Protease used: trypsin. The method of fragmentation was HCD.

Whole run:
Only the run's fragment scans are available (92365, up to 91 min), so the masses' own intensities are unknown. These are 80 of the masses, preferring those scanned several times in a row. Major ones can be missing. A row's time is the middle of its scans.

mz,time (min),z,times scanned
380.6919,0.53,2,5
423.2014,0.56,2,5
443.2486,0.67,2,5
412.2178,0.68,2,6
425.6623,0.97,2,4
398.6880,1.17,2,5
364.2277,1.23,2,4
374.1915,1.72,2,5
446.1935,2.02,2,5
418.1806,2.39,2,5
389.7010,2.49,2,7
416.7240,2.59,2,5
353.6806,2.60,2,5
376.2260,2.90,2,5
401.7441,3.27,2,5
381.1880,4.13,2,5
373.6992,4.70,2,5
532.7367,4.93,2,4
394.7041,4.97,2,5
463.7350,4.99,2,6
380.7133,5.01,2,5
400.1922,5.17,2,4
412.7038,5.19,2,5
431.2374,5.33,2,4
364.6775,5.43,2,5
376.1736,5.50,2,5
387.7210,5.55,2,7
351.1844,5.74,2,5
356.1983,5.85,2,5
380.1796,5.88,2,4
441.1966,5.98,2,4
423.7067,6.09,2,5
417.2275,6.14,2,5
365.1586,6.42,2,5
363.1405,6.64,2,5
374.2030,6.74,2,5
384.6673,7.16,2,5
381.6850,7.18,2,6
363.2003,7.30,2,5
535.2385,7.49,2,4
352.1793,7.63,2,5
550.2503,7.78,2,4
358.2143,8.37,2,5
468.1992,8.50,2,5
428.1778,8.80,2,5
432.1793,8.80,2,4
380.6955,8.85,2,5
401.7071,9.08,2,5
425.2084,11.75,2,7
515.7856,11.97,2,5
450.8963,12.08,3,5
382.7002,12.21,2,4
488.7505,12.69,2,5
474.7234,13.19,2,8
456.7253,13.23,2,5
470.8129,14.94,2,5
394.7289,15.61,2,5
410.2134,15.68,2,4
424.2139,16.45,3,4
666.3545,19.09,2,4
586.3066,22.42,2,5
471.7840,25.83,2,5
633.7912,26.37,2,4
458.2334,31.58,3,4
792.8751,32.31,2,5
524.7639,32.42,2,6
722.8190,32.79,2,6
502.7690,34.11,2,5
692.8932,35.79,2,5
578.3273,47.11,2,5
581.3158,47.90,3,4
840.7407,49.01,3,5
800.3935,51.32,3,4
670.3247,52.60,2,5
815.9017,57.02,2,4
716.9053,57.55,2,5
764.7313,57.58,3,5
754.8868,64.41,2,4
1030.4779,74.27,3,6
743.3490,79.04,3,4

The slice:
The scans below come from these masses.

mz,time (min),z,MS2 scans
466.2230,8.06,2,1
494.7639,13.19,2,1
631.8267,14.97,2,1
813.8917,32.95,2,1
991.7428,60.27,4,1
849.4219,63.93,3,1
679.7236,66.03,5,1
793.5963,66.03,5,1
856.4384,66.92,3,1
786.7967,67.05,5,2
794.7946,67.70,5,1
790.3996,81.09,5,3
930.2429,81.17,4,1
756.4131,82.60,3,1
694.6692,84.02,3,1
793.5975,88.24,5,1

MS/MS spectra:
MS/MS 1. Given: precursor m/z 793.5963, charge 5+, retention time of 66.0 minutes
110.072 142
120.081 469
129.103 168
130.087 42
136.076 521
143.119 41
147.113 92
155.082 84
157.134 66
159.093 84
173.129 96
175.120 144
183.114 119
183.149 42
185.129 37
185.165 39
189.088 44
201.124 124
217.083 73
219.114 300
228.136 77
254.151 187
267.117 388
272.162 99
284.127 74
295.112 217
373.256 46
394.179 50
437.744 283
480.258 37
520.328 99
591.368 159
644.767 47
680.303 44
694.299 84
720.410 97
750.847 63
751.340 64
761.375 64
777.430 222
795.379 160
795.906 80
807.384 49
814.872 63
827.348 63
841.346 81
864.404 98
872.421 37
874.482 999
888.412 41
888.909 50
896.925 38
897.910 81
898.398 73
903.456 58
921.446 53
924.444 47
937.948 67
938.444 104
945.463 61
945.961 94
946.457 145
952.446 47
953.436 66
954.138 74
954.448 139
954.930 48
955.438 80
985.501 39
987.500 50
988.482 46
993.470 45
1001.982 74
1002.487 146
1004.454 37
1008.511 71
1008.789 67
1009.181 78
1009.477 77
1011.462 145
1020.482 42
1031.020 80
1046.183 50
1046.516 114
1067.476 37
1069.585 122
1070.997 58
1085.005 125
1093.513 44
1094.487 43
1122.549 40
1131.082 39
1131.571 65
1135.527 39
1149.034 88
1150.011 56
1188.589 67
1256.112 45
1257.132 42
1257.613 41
Fragment assignments:
175.120 → y1
480.258 → y4
1069.585 → y9
945.961 → y17++
1031.020 → y19++
1131.082 → y21++
1188.589 → y22++
1257.132 → y23++
954.138 → y26+++
1046.183 → y28+++
201.124 → b2
272.162 → b3
1122.549 → y21-NH3++
183.114 → b2-H2O
254.151 → b3-H2O
1256.112 → b25-H2O++
173.129 → a2
228.136 → AGV internal
110.072 → Imm-H
120.081 → Imm-F
136.076 → Imm-Y
946.457 → y17++ M+1
1046.516 → y28+++ M+1
Putative peptide: ISALSEAGVIYVM[Oxidation]THDSIGLGEDGPTHQPIEHLASFR, highly likely, 90%

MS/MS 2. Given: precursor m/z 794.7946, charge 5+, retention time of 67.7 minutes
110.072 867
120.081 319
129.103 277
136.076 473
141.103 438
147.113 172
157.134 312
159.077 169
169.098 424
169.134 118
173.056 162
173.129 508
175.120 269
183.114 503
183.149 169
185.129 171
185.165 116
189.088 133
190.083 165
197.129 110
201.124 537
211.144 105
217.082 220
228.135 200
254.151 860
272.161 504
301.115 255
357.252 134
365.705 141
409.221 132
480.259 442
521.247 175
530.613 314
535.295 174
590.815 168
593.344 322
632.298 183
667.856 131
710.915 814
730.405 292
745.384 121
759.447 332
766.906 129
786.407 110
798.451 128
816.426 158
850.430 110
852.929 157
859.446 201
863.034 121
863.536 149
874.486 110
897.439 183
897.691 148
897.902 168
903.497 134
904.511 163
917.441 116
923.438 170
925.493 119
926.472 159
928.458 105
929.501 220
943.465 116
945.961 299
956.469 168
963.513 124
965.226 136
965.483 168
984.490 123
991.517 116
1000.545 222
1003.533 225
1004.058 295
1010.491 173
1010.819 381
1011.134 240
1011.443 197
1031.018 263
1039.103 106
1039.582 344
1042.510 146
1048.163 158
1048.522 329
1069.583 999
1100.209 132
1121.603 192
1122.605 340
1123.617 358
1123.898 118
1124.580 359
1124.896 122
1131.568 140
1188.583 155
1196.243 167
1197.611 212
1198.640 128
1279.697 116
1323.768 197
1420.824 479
Fragment assignments: no ion series assigned
Putative peptide: not identified

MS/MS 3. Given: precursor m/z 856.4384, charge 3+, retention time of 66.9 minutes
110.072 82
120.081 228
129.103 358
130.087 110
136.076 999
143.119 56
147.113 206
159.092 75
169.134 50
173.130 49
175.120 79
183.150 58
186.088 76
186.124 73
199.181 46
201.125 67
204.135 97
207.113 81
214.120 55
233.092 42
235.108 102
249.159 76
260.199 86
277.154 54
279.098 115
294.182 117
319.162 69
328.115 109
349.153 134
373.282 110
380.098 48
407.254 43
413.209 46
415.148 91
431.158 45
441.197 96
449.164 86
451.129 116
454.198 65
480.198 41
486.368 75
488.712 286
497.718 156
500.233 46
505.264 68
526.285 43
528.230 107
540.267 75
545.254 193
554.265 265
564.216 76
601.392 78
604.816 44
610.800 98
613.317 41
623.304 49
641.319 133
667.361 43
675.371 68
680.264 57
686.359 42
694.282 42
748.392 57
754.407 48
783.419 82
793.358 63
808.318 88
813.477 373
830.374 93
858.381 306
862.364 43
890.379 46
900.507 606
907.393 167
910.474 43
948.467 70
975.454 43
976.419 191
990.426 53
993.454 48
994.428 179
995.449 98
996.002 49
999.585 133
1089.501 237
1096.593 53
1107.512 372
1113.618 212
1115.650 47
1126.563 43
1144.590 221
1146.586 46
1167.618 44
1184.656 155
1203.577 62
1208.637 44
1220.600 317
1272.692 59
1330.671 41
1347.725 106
Fragment assignments:
147.113 → y1
260.199 → y2
373.282 → y3
486.368 → y4
601.392 → y5
813.477 → y7
900.507 → y8
999.585 → y9
1113.618 → y10
1184.656 → y11
1347.725 → y12
680.264 → b6
808.318 → b7
907.393 → b8
454.198 → b8++
994.428 → b9
497.718 → b9++
1107.512 → b10
554.265 → b10++
1220.600 → b11
610.800 → b11++
129.103 → y1-H2O
130.087 → y1-NH3
1096.593 → y10-NH3
1167.618 → y11-NH3
976.419 → b9-H2O
488.712 → b9-H2O++
1089.501 → b10-H2O
545.254 → b10-H2O++
1203.577 → b11-NH3
975.454 → b18-NH3++
173.130 → SL-CO internal
186.088 → AN internal
186.124 → NV-CO internal
201.125 → SL internal
207.113 → YA-CO internal
214.120 → NV internal
235.108 → YA internal
249.159 → IY-CO internal
277.154 → IY internal
328.115 → PDD internal
349.153 → YAN internal
415.148 → SPDD internal
441.197 → PDDI internal
694.282 → PDDHTQ internal
110.072 → Imm-H
136.076 → Imm-Y
Putative peptide: NPDDHTQVSLIYANVSPDDILLK, almost certain, 99%
Likely co-fragmented peptide: YDSTLGIFDADVKPVGTDGISVDGK (3+), giving y2 204.135, b2 279.098, y3 319.162, y5 505.264, y7 675.371, y10 948.467, y12 1144.590, y13 1272.692

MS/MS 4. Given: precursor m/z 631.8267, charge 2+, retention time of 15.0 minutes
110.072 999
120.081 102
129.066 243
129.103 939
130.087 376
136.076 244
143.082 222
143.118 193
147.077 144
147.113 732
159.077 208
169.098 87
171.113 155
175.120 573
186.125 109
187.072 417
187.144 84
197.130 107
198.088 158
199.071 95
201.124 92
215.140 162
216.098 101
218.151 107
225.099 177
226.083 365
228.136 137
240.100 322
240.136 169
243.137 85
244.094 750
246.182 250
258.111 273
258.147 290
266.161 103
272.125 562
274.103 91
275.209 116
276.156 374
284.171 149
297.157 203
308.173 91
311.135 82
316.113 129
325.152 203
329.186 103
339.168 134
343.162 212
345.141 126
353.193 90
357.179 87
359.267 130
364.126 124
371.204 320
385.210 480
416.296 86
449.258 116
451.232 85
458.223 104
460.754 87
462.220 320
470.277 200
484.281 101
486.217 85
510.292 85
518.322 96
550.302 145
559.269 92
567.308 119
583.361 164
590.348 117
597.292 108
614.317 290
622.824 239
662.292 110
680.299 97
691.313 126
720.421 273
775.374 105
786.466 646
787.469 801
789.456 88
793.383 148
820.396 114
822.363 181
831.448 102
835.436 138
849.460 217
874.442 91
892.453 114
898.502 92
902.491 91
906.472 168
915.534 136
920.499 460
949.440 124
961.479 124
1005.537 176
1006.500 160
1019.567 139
Fragment assignments:
147.113 → y1
284.171 → y2
371.204 → y3
470.277 → y4
583.361 → y5
720.421 → y6
849.460 → y7
920.499 → y8
460.754 → y8++
1019.567 → y9
510.292 → y9++
567.308 → y10++
244.094 → b2
343.162 → b3
680.299 → b6
793.383 → b7
892.453 → b8
129.103 → y1-H2O
130.087 → y1-NH3
266.161 → y2-H2O
353.193 → y3-H2O
831.448 → y7-H2O
902.491 → y8-H2O
226.083 → b2-H2O
325.152 → b3-H2O
662.292 → b6-H2O
775.374 → b7-H2O
874.442 → b8-H2O
961.479 → b9-H2O
216.098 → a2
622.824 → parent-H2O++
451.232 → AEHL internal
110.072 → Imm-H
Putative peptide: ENVAEHLVSHK, almost certain, 99%

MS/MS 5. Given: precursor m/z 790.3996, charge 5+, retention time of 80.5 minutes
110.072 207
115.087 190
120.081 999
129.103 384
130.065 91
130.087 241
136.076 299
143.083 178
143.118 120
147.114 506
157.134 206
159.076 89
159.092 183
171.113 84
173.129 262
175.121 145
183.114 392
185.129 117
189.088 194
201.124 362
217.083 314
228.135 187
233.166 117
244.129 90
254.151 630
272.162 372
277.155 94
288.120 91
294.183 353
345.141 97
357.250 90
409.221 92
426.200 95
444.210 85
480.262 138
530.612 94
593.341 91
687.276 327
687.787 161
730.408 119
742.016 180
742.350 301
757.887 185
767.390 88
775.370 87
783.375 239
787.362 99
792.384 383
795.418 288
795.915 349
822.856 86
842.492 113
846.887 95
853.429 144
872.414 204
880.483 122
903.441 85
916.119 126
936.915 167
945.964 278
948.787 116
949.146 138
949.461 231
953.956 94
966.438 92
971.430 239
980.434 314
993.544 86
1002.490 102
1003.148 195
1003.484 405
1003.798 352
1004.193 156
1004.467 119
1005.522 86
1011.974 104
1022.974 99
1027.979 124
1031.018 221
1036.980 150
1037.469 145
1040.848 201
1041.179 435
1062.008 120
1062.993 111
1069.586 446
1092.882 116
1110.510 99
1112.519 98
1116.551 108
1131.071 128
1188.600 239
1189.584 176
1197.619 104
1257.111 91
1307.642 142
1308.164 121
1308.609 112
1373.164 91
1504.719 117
Against scan 1, the neutral mass is about 15.98 Da lighter. Shared peaks include scan 1's b3, y1, y4, y9, y17++, y19++, y21++ and y22++. Shifted by that mass, divided by the ion's charge: scan 1's y28+++ to 1040.848.
Fragment assignments:
175.121 → y1
409.221 → y3
480.262 → y4
593.341 → y5
730.408 → y6
1069.586 → y9
1197.619 → y10
795.418 → y14++
530.612 → y14+++
945.964 → y17++
1002.490 → y18++
1031.018 → y19++
1131.071 → y21++
1188.600 → y22++
1373.164 → y25++
948.787 → y26+++
1003.148 → y27+++
1040.848 → y28+++
1092.882 → y30+++
1116.551 → y31+++
201.124 → b2
272.162 → b3
1257.111 → b25++
1307.642 → b26++
757.887 → y13-H2O++
183.114 → b2-H2O
254.151 → b3-H2O
173.129 → a2
228.135 → AGV internal
288.120 → SEA internal
345.141 → SEAG internal
110.072 → Imm-H
120.081 → Imm-F
136.076 → Imm-Y
795.915 → y14++ M+1
1003.484 → y27+++ M+1
1041.179 → y28+++ M+1
Putative peptide: ISALSEAGVIYVMTHDSIGLGEDGPTHQPIEHLASFR, almost certain, 99%

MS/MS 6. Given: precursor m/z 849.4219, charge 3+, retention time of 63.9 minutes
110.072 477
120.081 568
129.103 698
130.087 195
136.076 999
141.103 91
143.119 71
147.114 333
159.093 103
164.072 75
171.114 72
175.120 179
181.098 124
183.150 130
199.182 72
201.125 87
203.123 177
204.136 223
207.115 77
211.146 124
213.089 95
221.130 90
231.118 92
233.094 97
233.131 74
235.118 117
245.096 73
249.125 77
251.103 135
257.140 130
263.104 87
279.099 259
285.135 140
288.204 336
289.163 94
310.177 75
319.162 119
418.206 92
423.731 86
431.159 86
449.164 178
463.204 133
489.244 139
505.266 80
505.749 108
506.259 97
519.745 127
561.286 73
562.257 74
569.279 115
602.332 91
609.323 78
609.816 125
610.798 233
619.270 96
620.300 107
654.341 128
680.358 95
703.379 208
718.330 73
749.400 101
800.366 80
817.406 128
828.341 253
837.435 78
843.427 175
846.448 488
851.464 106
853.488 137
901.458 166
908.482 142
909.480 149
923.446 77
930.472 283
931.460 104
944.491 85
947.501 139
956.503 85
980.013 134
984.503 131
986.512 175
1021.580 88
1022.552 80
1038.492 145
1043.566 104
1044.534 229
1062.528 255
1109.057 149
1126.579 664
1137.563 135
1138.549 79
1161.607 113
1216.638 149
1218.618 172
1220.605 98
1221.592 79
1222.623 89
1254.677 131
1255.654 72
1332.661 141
Fragment assignments:
175.120 → y1
288.204 → y2
749.400 → y7
846.448 → y8
423.731 → y8++
947.501 → y9
1062.528 → y10
1161.607 → y11
828.341 → b7
463.204 → b8++
1038.492 → b9
519.745 → b9++
1137.563 → b10
569.279 → b10++
930.472 → y9-NH3
1044.534 → y10-H2O
851.464 → y16-NH3++
1220.605 → b11-H2O
610.798 → b11-H2O++
207.115 → a2
843.427 → parent-H2O+++
110.072 → Imm-H
120.081 → Imm-F
136.076 → Imm-Y
Putative peptide: YADHHGFPIVTFVDTPGAFADLR, almost certain, 99%

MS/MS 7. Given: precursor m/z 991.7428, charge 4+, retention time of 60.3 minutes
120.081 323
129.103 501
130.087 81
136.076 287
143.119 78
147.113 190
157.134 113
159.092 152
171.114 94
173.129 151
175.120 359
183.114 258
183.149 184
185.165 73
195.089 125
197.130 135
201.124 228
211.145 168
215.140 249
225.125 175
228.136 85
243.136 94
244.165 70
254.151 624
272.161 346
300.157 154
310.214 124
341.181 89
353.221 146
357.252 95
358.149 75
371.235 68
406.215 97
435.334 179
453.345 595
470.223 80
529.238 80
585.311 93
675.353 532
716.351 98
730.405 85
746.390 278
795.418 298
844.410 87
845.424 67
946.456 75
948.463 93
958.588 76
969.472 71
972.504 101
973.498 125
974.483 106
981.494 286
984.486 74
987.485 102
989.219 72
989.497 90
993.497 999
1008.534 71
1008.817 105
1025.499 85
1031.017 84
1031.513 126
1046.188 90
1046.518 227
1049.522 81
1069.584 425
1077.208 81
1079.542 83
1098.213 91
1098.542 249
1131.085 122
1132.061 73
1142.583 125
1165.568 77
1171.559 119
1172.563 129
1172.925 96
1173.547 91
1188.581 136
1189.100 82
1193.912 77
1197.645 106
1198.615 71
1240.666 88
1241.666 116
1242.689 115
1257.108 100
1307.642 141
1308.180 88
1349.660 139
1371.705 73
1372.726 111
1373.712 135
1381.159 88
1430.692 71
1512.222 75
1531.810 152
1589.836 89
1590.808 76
Same neutral mass as scan 1, in a different charge state, but 6 min earlier. The peaks in common include that scan's b3, y1, y9, y19++, y21++, y22++, y23++ and y28+++.
Fragment assignments:
175.120 → y1
730.405 → y6
1069.584 → y9
1197.645 → y10
1589.836 → y14
795.418 → y14++
1031.017 → y19++
1131.085 → y21++
1188.581 → y22++
1257.108 → y23++
1307.642 → y24++
1381.159 → y25++
1430.692 → y26++
1512.222 → y27++
1046.188 → y28+++
1098.213 → y30+++
1193.912 → y33+++
201.124 → b2
272.161 → b3
844.410 → y15-NH3++
993.497 → y18-H2O++
183.114 → b2-H2O
254.151 → b3-H2O
173.129 → a2
244.165 → a3
987.485 → parent-NH3++++
228.136 → AGV internal
300.157 → LGE internal
120.081 → Imm-F
136.076 → Imm-Y
1031.513 → y19++ M+1
1046.518 → y28+++ M+1
1098.542 → y30+++ M+1
Putative peptide: ISALSEAGVIYVM[Oxidation]THDSIGLGEDGPTHQPIEHLASFR, almost certain, 99%

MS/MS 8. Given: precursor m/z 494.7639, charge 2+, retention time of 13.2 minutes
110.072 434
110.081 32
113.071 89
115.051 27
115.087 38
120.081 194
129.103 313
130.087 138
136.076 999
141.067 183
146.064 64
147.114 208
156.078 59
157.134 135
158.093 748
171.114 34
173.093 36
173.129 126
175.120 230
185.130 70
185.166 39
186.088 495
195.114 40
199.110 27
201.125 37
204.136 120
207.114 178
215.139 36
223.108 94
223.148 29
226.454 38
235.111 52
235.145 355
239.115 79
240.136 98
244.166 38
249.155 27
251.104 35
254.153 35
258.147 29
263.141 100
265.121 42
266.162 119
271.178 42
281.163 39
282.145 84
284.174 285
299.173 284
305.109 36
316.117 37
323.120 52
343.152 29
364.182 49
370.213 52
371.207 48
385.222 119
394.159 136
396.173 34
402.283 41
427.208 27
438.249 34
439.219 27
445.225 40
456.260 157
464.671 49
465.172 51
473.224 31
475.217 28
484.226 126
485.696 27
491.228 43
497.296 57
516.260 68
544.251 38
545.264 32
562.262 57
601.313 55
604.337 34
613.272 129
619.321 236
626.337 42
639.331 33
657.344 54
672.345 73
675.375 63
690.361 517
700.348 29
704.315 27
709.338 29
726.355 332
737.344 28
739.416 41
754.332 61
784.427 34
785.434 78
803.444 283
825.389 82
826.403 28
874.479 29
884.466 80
Fragment assignments:
147.114 → y1
284.174 → y2
385.222 → y3
456.260 → y4
619.321 → y5
690.361 → y6
803.444 → y7
874.479 → y8
186.088 → b2
299.173 → b3
370.213 → b4
129.103 → y1-H2O
130.087 → y1-NH3
266.162 → y2-H2O
438.249 → y4-H2O
601.313 → y5-H2O
672.345 → y6-H2O
785.434 → y7-H2O
281.163 → b3-H2O
282.145 → b3-NH3
825.389 → b8-NH3
158.093 → a2
271.178 → a3
157.134 → AL-CO internal
173.093 → AT internal
185.130 → AL internal
207.114 → AY-CO internal
235.111 → AY internal
239.115 → TH internal
110.072 → Imm-H
136.076 → Imm-Y
Putative peptide: NALAYATHK, almost certain, 99%

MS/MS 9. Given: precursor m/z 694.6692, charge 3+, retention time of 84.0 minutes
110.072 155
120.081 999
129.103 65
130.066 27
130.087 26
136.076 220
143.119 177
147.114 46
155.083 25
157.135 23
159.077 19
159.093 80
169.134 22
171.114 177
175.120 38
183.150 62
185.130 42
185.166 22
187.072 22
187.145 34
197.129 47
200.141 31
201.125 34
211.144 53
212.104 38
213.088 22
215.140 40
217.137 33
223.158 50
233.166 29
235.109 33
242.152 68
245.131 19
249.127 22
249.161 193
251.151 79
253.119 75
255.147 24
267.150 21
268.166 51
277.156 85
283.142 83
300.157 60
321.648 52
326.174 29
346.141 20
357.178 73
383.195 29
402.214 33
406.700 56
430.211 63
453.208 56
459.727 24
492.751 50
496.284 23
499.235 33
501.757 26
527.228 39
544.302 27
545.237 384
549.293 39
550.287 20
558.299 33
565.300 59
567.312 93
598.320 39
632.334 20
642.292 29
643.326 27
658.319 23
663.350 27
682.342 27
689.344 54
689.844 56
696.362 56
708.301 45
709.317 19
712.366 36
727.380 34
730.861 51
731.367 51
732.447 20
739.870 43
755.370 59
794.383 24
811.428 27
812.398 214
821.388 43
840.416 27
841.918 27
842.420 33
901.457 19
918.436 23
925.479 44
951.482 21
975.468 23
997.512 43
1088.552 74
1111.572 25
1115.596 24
Fragment assignments:
253.119 → y2
251.151 → b2
453.208 → b4
663.350 → b6
901.457 → b8
501.757 → b9++
1115.596 → b10
558.299 → b10++
689.344 → b12++
739.870 → b13++
841.918 → b15++
235.109 → y2-H2O
492.751 → b9-H2O++
549.293 → b10-H2O++
730.861 → b13-H2O++
223.158 → a2
326.174 → DPL internal
499.235 → FGFF internal
110.072 → Imm-H
120.081 → Imm-F
689.844 → b12++ M+1
731.367 → b13-H2O++ M+1
842.420 → b15++ M+1
Putative peptide: HLSDPLHTTIFDTFGFFS, highly likely, 90%

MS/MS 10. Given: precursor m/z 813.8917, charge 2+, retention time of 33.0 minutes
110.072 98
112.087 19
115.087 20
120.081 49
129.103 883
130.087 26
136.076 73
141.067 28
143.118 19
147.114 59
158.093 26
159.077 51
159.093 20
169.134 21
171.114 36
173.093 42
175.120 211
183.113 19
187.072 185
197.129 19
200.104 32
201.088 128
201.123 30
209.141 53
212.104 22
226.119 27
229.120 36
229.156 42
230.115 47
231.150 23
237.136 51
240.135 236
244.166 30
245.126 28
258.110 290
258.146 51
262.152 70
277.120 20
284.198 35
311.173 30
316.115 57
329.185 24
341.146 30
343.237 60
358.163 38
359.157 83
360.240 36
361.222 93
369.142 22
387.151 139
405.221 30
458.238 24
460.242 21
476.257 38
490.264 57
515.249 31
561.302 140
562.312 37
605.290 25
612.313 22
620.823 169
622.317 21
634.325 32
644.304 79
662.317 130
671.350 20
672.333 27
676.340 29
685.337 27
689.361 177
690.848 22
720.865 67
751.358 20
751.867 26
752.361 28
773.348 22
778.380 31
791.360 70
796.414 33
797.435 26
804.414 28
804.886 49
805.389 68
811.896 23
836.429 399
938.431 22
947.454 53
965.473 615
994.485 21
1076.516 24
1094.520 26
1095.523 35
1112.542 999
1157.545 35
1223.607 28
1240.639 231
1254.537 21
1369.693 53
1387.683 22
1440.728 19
Fragment assignments:
175.120 → y1
262.152 → y2
361.222 → y3
490.264 → y4
561.302 → y5
689.361 → y6
836.429 → y7
965.473 → y8
1112.542 → y9
1240.639 → y10
620.823 → y10++
1369.693 → y11
1440.728 → y12
720.865 → y12++
778.380 → y13++
187.072 → b2
258.110 → b3
387.151 → b4
515.249 → b5
662.317 → b6
791.360 → b7
938.431 → b8
158.093 → y1-NH3
245.126 → y2-NH3
671.350 → y6-H2O
672.333 → y6-NH3
947.454 → y8-H2O
1095.523 → y9-NH3
1223.607 → y10-NH3
612.313 → y10-NH3++
676.340 → y11-H2O++
369.142 → b4-H2O
644.304 → b6-H2O
773.348 → b7-H2O
159.077 → a2
230.115 → a3
359.157 → a4
634.325 → a6
804.886 → parent-H2O++
805.389 → parent-NH3++
173.093 → AE-CO internal
200.104 → QA internal
201.088 → AE internal
201.123 → EV-CO internal
229.120 → EV internal
240.135 → EK-H2O internal
258.146 → EK internal
277.120 → FE internal
311.173 → AEK-H2O internal
316.115 → DAE internal
329.185 → AEK internal
112.087 → Imm-R-NH3
120.081 → Imm-F
Putative peptide: ADAEKFEFQAEVSR, almost certain, 99%

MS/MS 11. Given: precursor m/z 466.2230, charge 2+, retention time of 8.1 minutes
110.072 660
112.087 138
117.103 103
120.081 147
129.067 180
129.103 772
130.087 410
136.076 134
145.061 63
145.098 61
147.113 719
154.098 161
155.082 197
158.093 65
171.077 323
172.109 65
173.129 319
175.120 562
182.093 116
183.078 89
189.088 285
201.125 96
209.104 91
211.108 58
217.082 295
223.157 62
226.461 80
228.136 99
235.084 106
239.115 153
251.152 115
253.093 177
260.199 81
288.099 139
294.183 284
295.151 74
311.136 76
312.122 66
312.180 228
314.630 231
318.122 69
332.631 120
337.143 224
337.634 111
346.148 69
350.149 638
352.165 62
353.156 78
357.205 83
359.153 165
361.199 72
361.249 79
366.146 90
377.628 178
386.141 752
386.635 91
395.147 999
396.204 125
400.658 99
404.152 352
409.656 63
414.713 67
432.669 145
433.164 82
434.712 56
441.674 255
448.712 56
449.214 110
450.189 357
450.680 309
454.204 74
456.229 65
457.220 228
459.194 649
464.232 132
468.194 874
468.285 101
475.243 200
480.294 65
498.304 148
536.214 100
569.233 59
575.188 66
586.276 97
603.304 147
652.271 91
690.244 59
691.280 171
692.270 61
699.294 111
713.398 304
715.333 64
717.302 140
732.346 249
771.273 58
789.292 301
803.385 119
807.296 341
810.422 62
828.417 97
Fragment assignments:
175.120 → y1
312.180 → y2
475.243 → y3
603.304 → y4
732.346 → y5
803.385 → y6
158.093 → y1-NH3
295.151 → y2-NH3
586.276 → y4-NH3
182.093 → b2-H2O
183.078 → b2-NH3
311.136 → b3-H2O
312.122 → b3-NH3
172.109 → a2
457.220 → parent-H2O++
110.072 → Imm-H
112.087 → Imm-R-NH3
136.076 → Imm-Y
Putative peptide: QAEQYHR, almost certain, 99%

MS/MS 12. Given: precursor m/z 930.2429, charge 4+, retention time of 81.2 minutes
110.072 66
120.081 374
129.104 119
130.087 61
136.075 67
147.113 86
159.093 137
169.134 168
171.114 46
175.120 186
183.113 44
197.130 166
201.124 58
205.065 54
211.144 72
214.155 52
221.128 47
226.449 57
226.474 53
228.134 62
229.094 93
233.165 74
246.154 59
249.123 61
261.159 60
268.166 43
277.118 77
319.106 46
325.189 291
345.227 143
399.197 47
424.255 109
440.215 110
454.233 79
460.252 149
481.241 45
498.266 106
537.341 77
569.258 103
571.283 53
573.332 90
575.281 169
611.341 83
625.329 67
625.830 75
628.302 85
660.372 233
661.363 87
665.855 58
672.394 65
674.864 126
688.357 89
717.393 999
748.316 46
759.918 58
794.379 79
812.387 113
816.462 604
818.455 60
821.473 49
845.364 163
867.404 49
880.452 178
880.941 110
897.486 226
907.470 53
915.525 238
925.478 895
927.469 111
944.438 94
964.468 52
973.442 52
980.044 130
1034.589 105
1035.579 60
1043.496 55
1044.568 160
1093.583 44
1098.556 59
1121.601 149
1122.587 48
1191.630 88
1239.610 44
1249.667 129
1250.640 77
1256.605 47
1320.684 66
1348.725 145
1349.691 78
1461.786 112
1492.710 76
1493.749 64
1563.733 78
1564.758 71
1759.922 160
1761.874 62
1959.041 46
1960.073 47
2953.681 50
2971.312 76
Fragment assignments:
175.120 → y1
246.154 → y2
345.227 → y3
460.252 → y4
573.332 → y5
660.372 → y6
717.393 → y7
816.462 → y8
915.525 → y9
1044.568 → y10
1191.630 → y11
1320.684 → y12
1492.710 → y14
880.452 → y17++
571.283 → b5
628.302 → b6
812.387 → b8
925.478 → b9
1121.601 → b11
1249.667 → b12
625.329 → b12++
1348.725 → b13
674.864 → b13++
1461.786 → b14
759.918 → b15++
1959.041 → b19
980.044 → b19++
794.379 → b8-H2O
907.470 → b9-H2O
454.233 → b9-H2O++
665.855 → b13-H2O++
169.134 → PV-CO internal
171.114 → IG internal
183.113 → SI-H2O internal
197.130 → PV internal
201.124 → SI internal
211.144 → IP internal
228.134 → VQ internal
229.094 → NN internal
249.123 → EF-CO internal
268.166 → PVA internal
277.118 → EF internal
325.189 → PVQ internal
399.197 → GLNN internal
424.255 → PVQV internal
440.215 → PVAGD internal
537.341 → PVQVI internal
569.258 → PVAGDE internal
120.081 → Imm-F
625.830 → b12++ M+1
Putative peptide: RVDEAGPSIPVQVIGLNNVPVAGDEFEVVGSLDVAR, almost certain, 99%

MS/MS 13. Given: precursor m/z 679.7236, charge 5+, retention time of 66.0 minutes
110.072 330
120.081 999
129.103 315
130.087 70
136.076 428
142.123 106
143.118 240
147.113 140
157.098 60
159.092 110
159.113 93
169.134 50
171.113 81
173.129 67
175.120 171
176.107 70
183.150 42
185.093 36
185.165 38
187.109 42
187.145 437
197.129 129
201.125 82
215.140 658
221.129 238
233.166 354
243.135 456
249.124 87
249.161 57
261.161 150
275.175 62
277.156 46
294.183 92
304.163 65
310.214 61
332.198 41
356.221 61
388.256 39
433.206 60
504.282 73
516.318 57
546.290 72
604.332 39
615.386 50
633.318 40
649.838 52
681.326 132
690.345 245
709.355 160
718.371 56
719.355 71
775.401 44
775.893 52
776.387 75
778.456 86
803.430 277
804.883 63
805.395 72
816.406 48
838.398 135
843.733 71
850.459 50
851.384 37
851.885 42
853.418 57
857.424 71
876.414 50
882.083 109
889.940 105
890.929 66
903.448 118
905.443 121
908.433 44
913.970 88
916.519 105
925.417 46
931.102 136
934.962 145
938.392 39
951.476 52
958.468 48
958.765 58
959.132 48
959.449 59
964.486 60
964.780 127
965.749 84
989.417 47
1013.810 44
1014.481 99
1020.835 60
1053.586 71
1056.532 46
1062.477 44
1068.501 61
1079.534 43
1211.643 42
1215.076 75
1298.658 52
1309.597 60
Fragment assignments:
175.120 → y1
304.163 → y2
504.282 → y4
633.318 → y5
690.345 → y6
803.430 → y7
916.519 → y8
1053.586 → y9
1211.643 → y11
1298.658 → y12
649.838 → y12++
718.371 → y13++
776.387 → y20+++
843.733 → y22+++
882.083 → y23+++
931.102 → y24+++
964.780 → y25+++
1013.810 → y26+++
243.135 → b2
356.221 → b3
604.332 → b5
1068.501 → b9
709.355 → y13-H2O++
876.414 → y15-NH3++
215.140 → a2
143.118 → LG-CO internal
171.113 → LG internal
173.129 → SL-CO internal
201.125 → SL internal
221.129 → FT-CO internal
233.166 → LF-CO internal
249.124 → FT internal
261.161 → LF internal
110.072 → Imm-H
120.081 → Imm-F
159.092 → Imm-W
Putative peptide: LELFTFDSDEGRDTFWHSSAHILGESLER, almost certain, 99%

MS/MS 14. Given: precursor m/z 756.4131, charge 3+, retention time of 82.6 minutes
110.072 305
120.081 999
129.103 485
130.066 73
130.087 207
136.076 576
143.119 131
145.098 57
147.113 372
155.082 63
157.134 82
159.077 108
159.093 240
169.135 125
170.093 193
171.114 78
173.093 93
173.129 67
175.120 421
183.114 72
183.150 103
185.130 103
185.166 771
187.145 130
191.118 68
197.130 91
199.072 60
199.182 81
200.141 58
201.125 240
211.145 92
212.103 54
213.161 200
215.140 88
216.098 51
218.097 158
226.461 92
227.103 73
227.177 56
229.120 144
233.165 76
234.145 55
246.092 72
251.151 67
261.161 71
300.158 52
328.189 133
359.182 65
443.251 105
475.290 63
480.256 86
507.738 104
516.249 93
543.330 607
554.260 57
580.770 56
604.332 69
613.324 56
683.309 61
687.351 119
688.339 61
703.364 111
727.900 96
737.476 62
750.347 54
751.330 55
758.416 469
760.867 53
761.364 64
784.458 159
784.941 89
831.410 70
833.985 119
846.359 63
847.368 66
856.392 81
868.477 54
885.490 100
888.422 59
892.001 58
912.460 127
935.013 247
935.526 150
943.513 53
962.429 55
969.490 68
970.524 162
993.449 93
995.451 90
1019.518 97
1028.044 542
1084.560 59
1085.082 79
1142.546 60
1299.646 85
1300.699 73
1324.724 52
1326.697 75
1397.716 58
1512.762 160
Fragment assignments:
175.120 → y1
543.330 → y5
885.490 → y8
443.251 → y8++
727.900 → y13++
784.458 → y14++
833.985 → y15++
935.013 → y17++
970.524 → y18++
1028.044 → y19++
213.161 → b2
328.189 → b3
868.477 → y8-NH3
1019.518 → y19-NH3++
185.166 → a2
300.158 → IDA internal
Putative peptide: VIDASDVILEVLDARDPLGTR, almost certain, 99%

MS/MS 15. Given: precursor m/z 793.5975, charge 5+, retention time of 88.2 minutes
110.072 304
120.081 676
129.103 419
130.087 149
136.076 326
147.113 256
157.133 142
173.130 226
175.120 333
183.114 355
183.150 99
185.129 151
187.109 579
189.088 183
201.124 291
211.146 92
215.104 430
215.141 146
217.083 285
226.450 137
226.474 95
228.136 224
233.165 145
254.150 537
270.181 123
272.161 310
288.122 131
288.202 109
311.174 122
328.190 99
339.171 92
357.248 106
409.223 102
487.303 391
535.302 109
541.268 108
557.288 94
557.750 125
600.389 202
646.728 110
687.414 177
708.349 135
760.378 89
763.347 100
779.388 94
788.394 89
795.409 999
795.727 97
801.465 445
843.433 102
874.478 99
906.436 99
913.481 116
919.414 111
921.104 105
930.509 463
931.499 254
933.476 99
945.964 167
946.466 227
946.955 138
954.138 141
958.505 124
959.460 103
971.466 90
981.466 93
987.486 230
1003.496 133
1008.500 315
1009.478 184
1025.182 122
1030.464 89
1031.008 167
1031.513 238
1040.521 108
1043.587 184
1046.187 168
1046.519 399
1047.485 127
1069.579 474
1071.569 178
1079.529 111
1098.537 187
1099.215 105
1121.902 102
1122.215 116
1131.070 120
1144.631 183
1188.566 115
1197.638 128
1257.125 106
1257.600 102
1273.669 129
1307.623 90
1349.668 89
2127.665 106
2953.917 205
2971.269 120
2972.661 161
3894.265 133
The same precursor as scan 1, but 22 min later. The peaks in common include that scan's y9, y17++, y19++, y21++, y22++, y23++, y26+++ and y28+++.
Fragment assignments:
175.120 → y1
409.223 → y3
1069.579 → y9
535.302 → y9++
1197.638 → y10
795.409 → y14++
945.964 → y17++
1031.008 → y19++
1131.070 → y21++
1188.566 → y22++
1257.125 → y23++
1307.623 → y24++
921.104 → y25+++
954.138 → y26+++
1008.500 → y27+++
1046.187 → y28+++
1121.902 → y31+++
201.124 → b2
272.161 → b3
183.114 → b2-H2O
254.150 → b3-H2O
173.130 → a2
228.136 → AGV internal
270.181 → GVI internal
288.122 → SEA internal
110.072 → Imm-H
120.081 → Imm-F
136.076 → Imm-Y
946.466 → y17++ M+1
1031.513 → y19++ M+1
1046.519 → y28+++ M+1
Putative peptide: ISALSEAGVIYVM[Oxidation]THDSIGLGEDGPTHQPIEHLASFR, almost certain, 99%
Likely co-fragmented peptide: DVLDGSSVGFMETLENSLAQLR (3+), giving b2 215.104, y2 288.202, b3 328.190, y4 487.303, y5 600.389, y6 687.414, y7 801.465, y8 930.509, y9 1043.587, y10 1144.631

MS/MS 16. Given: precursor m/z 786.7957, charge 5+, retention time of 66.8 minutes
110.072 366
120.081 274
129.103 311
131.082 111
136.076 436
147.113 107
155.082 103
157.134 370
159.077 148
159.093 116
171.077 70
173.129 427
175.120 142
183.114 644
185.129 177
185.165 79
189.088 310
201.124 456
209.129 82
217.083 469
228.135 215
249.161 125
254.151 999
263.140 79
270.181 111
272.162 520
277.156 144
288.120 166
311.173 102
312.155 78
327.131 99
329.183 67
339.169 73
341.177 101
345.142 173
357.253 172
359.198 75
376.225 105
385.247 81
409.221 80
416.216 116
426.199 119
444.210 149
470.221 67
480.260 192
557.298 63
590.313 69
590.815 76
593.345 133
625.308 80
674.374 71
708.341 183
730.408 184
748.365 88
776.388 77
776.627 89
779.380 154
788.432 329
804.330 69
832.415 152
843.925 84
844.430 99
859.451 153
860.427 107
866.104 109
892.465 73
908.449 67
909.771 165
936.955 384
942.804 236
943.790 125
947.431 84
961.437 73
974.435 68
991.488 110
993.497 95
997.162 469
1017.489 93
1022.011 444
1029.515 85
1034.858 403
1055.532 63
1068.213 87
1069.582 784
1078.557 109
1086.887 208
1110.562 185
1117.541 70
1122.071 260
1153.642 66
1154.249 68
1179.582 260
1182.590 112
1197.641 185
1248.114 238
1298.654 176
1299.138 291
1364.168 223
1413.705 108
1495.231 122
Fragment assignments:
175.120 → y1
409.221 → y3
480.260 → y4
593.345 → y5
730.408 → y6
859.451 → y7
1069.582 → y9
1197.641 → y10
843.925 → y15++
908.449 → y16++
936.955 → y17++
993.497 → y18++
1022.011 → y19++
1078.557 → y20++
1122.071 → y21++
1179.582 → y22++
1248.114 → y23++
832.415 → y23+++
866.104 → y24+++
1364.168 → y25++
909.771 → y25+++
1413.705 → y26++
942.804 → y26+++
1495.231 → y27++
997.162 → y27+++
1034.858 → y28+++
1086.887 → y30+++
1110.562 → y31+++
1182.590 → y33+++
201.124 → b2
272.162 → b3
385.247 → b4
844.430 → b16++
1298.654 → b26++
590.313 → y10-H2O++
590.815 → y10-NH3++
183.114 → b2-H2O
254.151 → b3-H2O
173.129 → a2
357.253 → a4
131.082 → SA-CO internal
155.082 → GP internal
157.134 → AL-CO internal
159.077 → SA internal
185.129 → AL internal
189.088 → SE-CO internal
217.083 → SE internal
228.135 → AGV internal
249.161 → IY-CO internal
263.140 → YV internal
270.181 → GVI internal
277.156 → IY internal
288.120 → SEA internal
345.142 → SEAG internal
359.198 → SALS internal
376.225 → VIY internal
110.072 → Imm-H
120.081 → Imm-F
136.076 → Imm-Y
Putative peptide: ISALSEAGVIYVMTHDSIGLGEDGPT[Dehydrated]HQPIEHLASFR, about even, 50% or ISALSEAGVIYVMTHDSIGLGED[Dehydrated]GPTHQPIEHLASFR, less likely, 35%
Same sequence; the site is what is uncertain.

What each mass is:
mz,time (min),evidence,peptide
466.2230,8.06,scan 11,QAEQYHR
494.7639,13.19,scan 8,NALAYATHK
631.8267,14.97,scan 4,ENVAEHLVSHK
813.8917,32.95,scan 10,ADAEKFEFQAEVSR
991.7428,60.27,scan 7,ISALSEAGVIYVM[Oxidation]THDSIGLGEDGPTHQPIEHLASFR
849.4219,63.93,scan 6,YADHHGFPIVTFVDTPGAFADLR
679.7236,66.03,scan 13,LELFTFDSDEGRDTFWHSSAHILGESLER
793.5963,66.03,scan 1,ISALSEAGVIYVM[Oxidation]THDSIGLGEDGPTHQPIEHLASFR
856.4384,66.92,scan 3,NPDDHTQVSLIYANVSPDDILLK
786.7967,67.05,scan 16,ISALSEAGVIYVMTHDSIGLGEDGPT[Dehydrated]HQPIEHLASFR (site uncertain)
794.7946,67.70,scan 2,no label
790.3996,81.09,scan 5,ISALSEAGVIYVMTHDSIGLGEDGPTHQPIEHLASFR
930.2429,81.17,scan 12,RVDEAGPSIPVQVIGLNNVPVAGDEFEVVGSLDVAR
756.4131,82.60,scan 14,VIDASDVILEVLDARDPLGTR
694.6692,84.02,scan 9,HLSDPLHTTIFDTFGFFS
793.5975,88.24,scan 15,ISALSEAGVIYVM[Oxidation]THDSIGLGEDGPTHQPIEHLASFR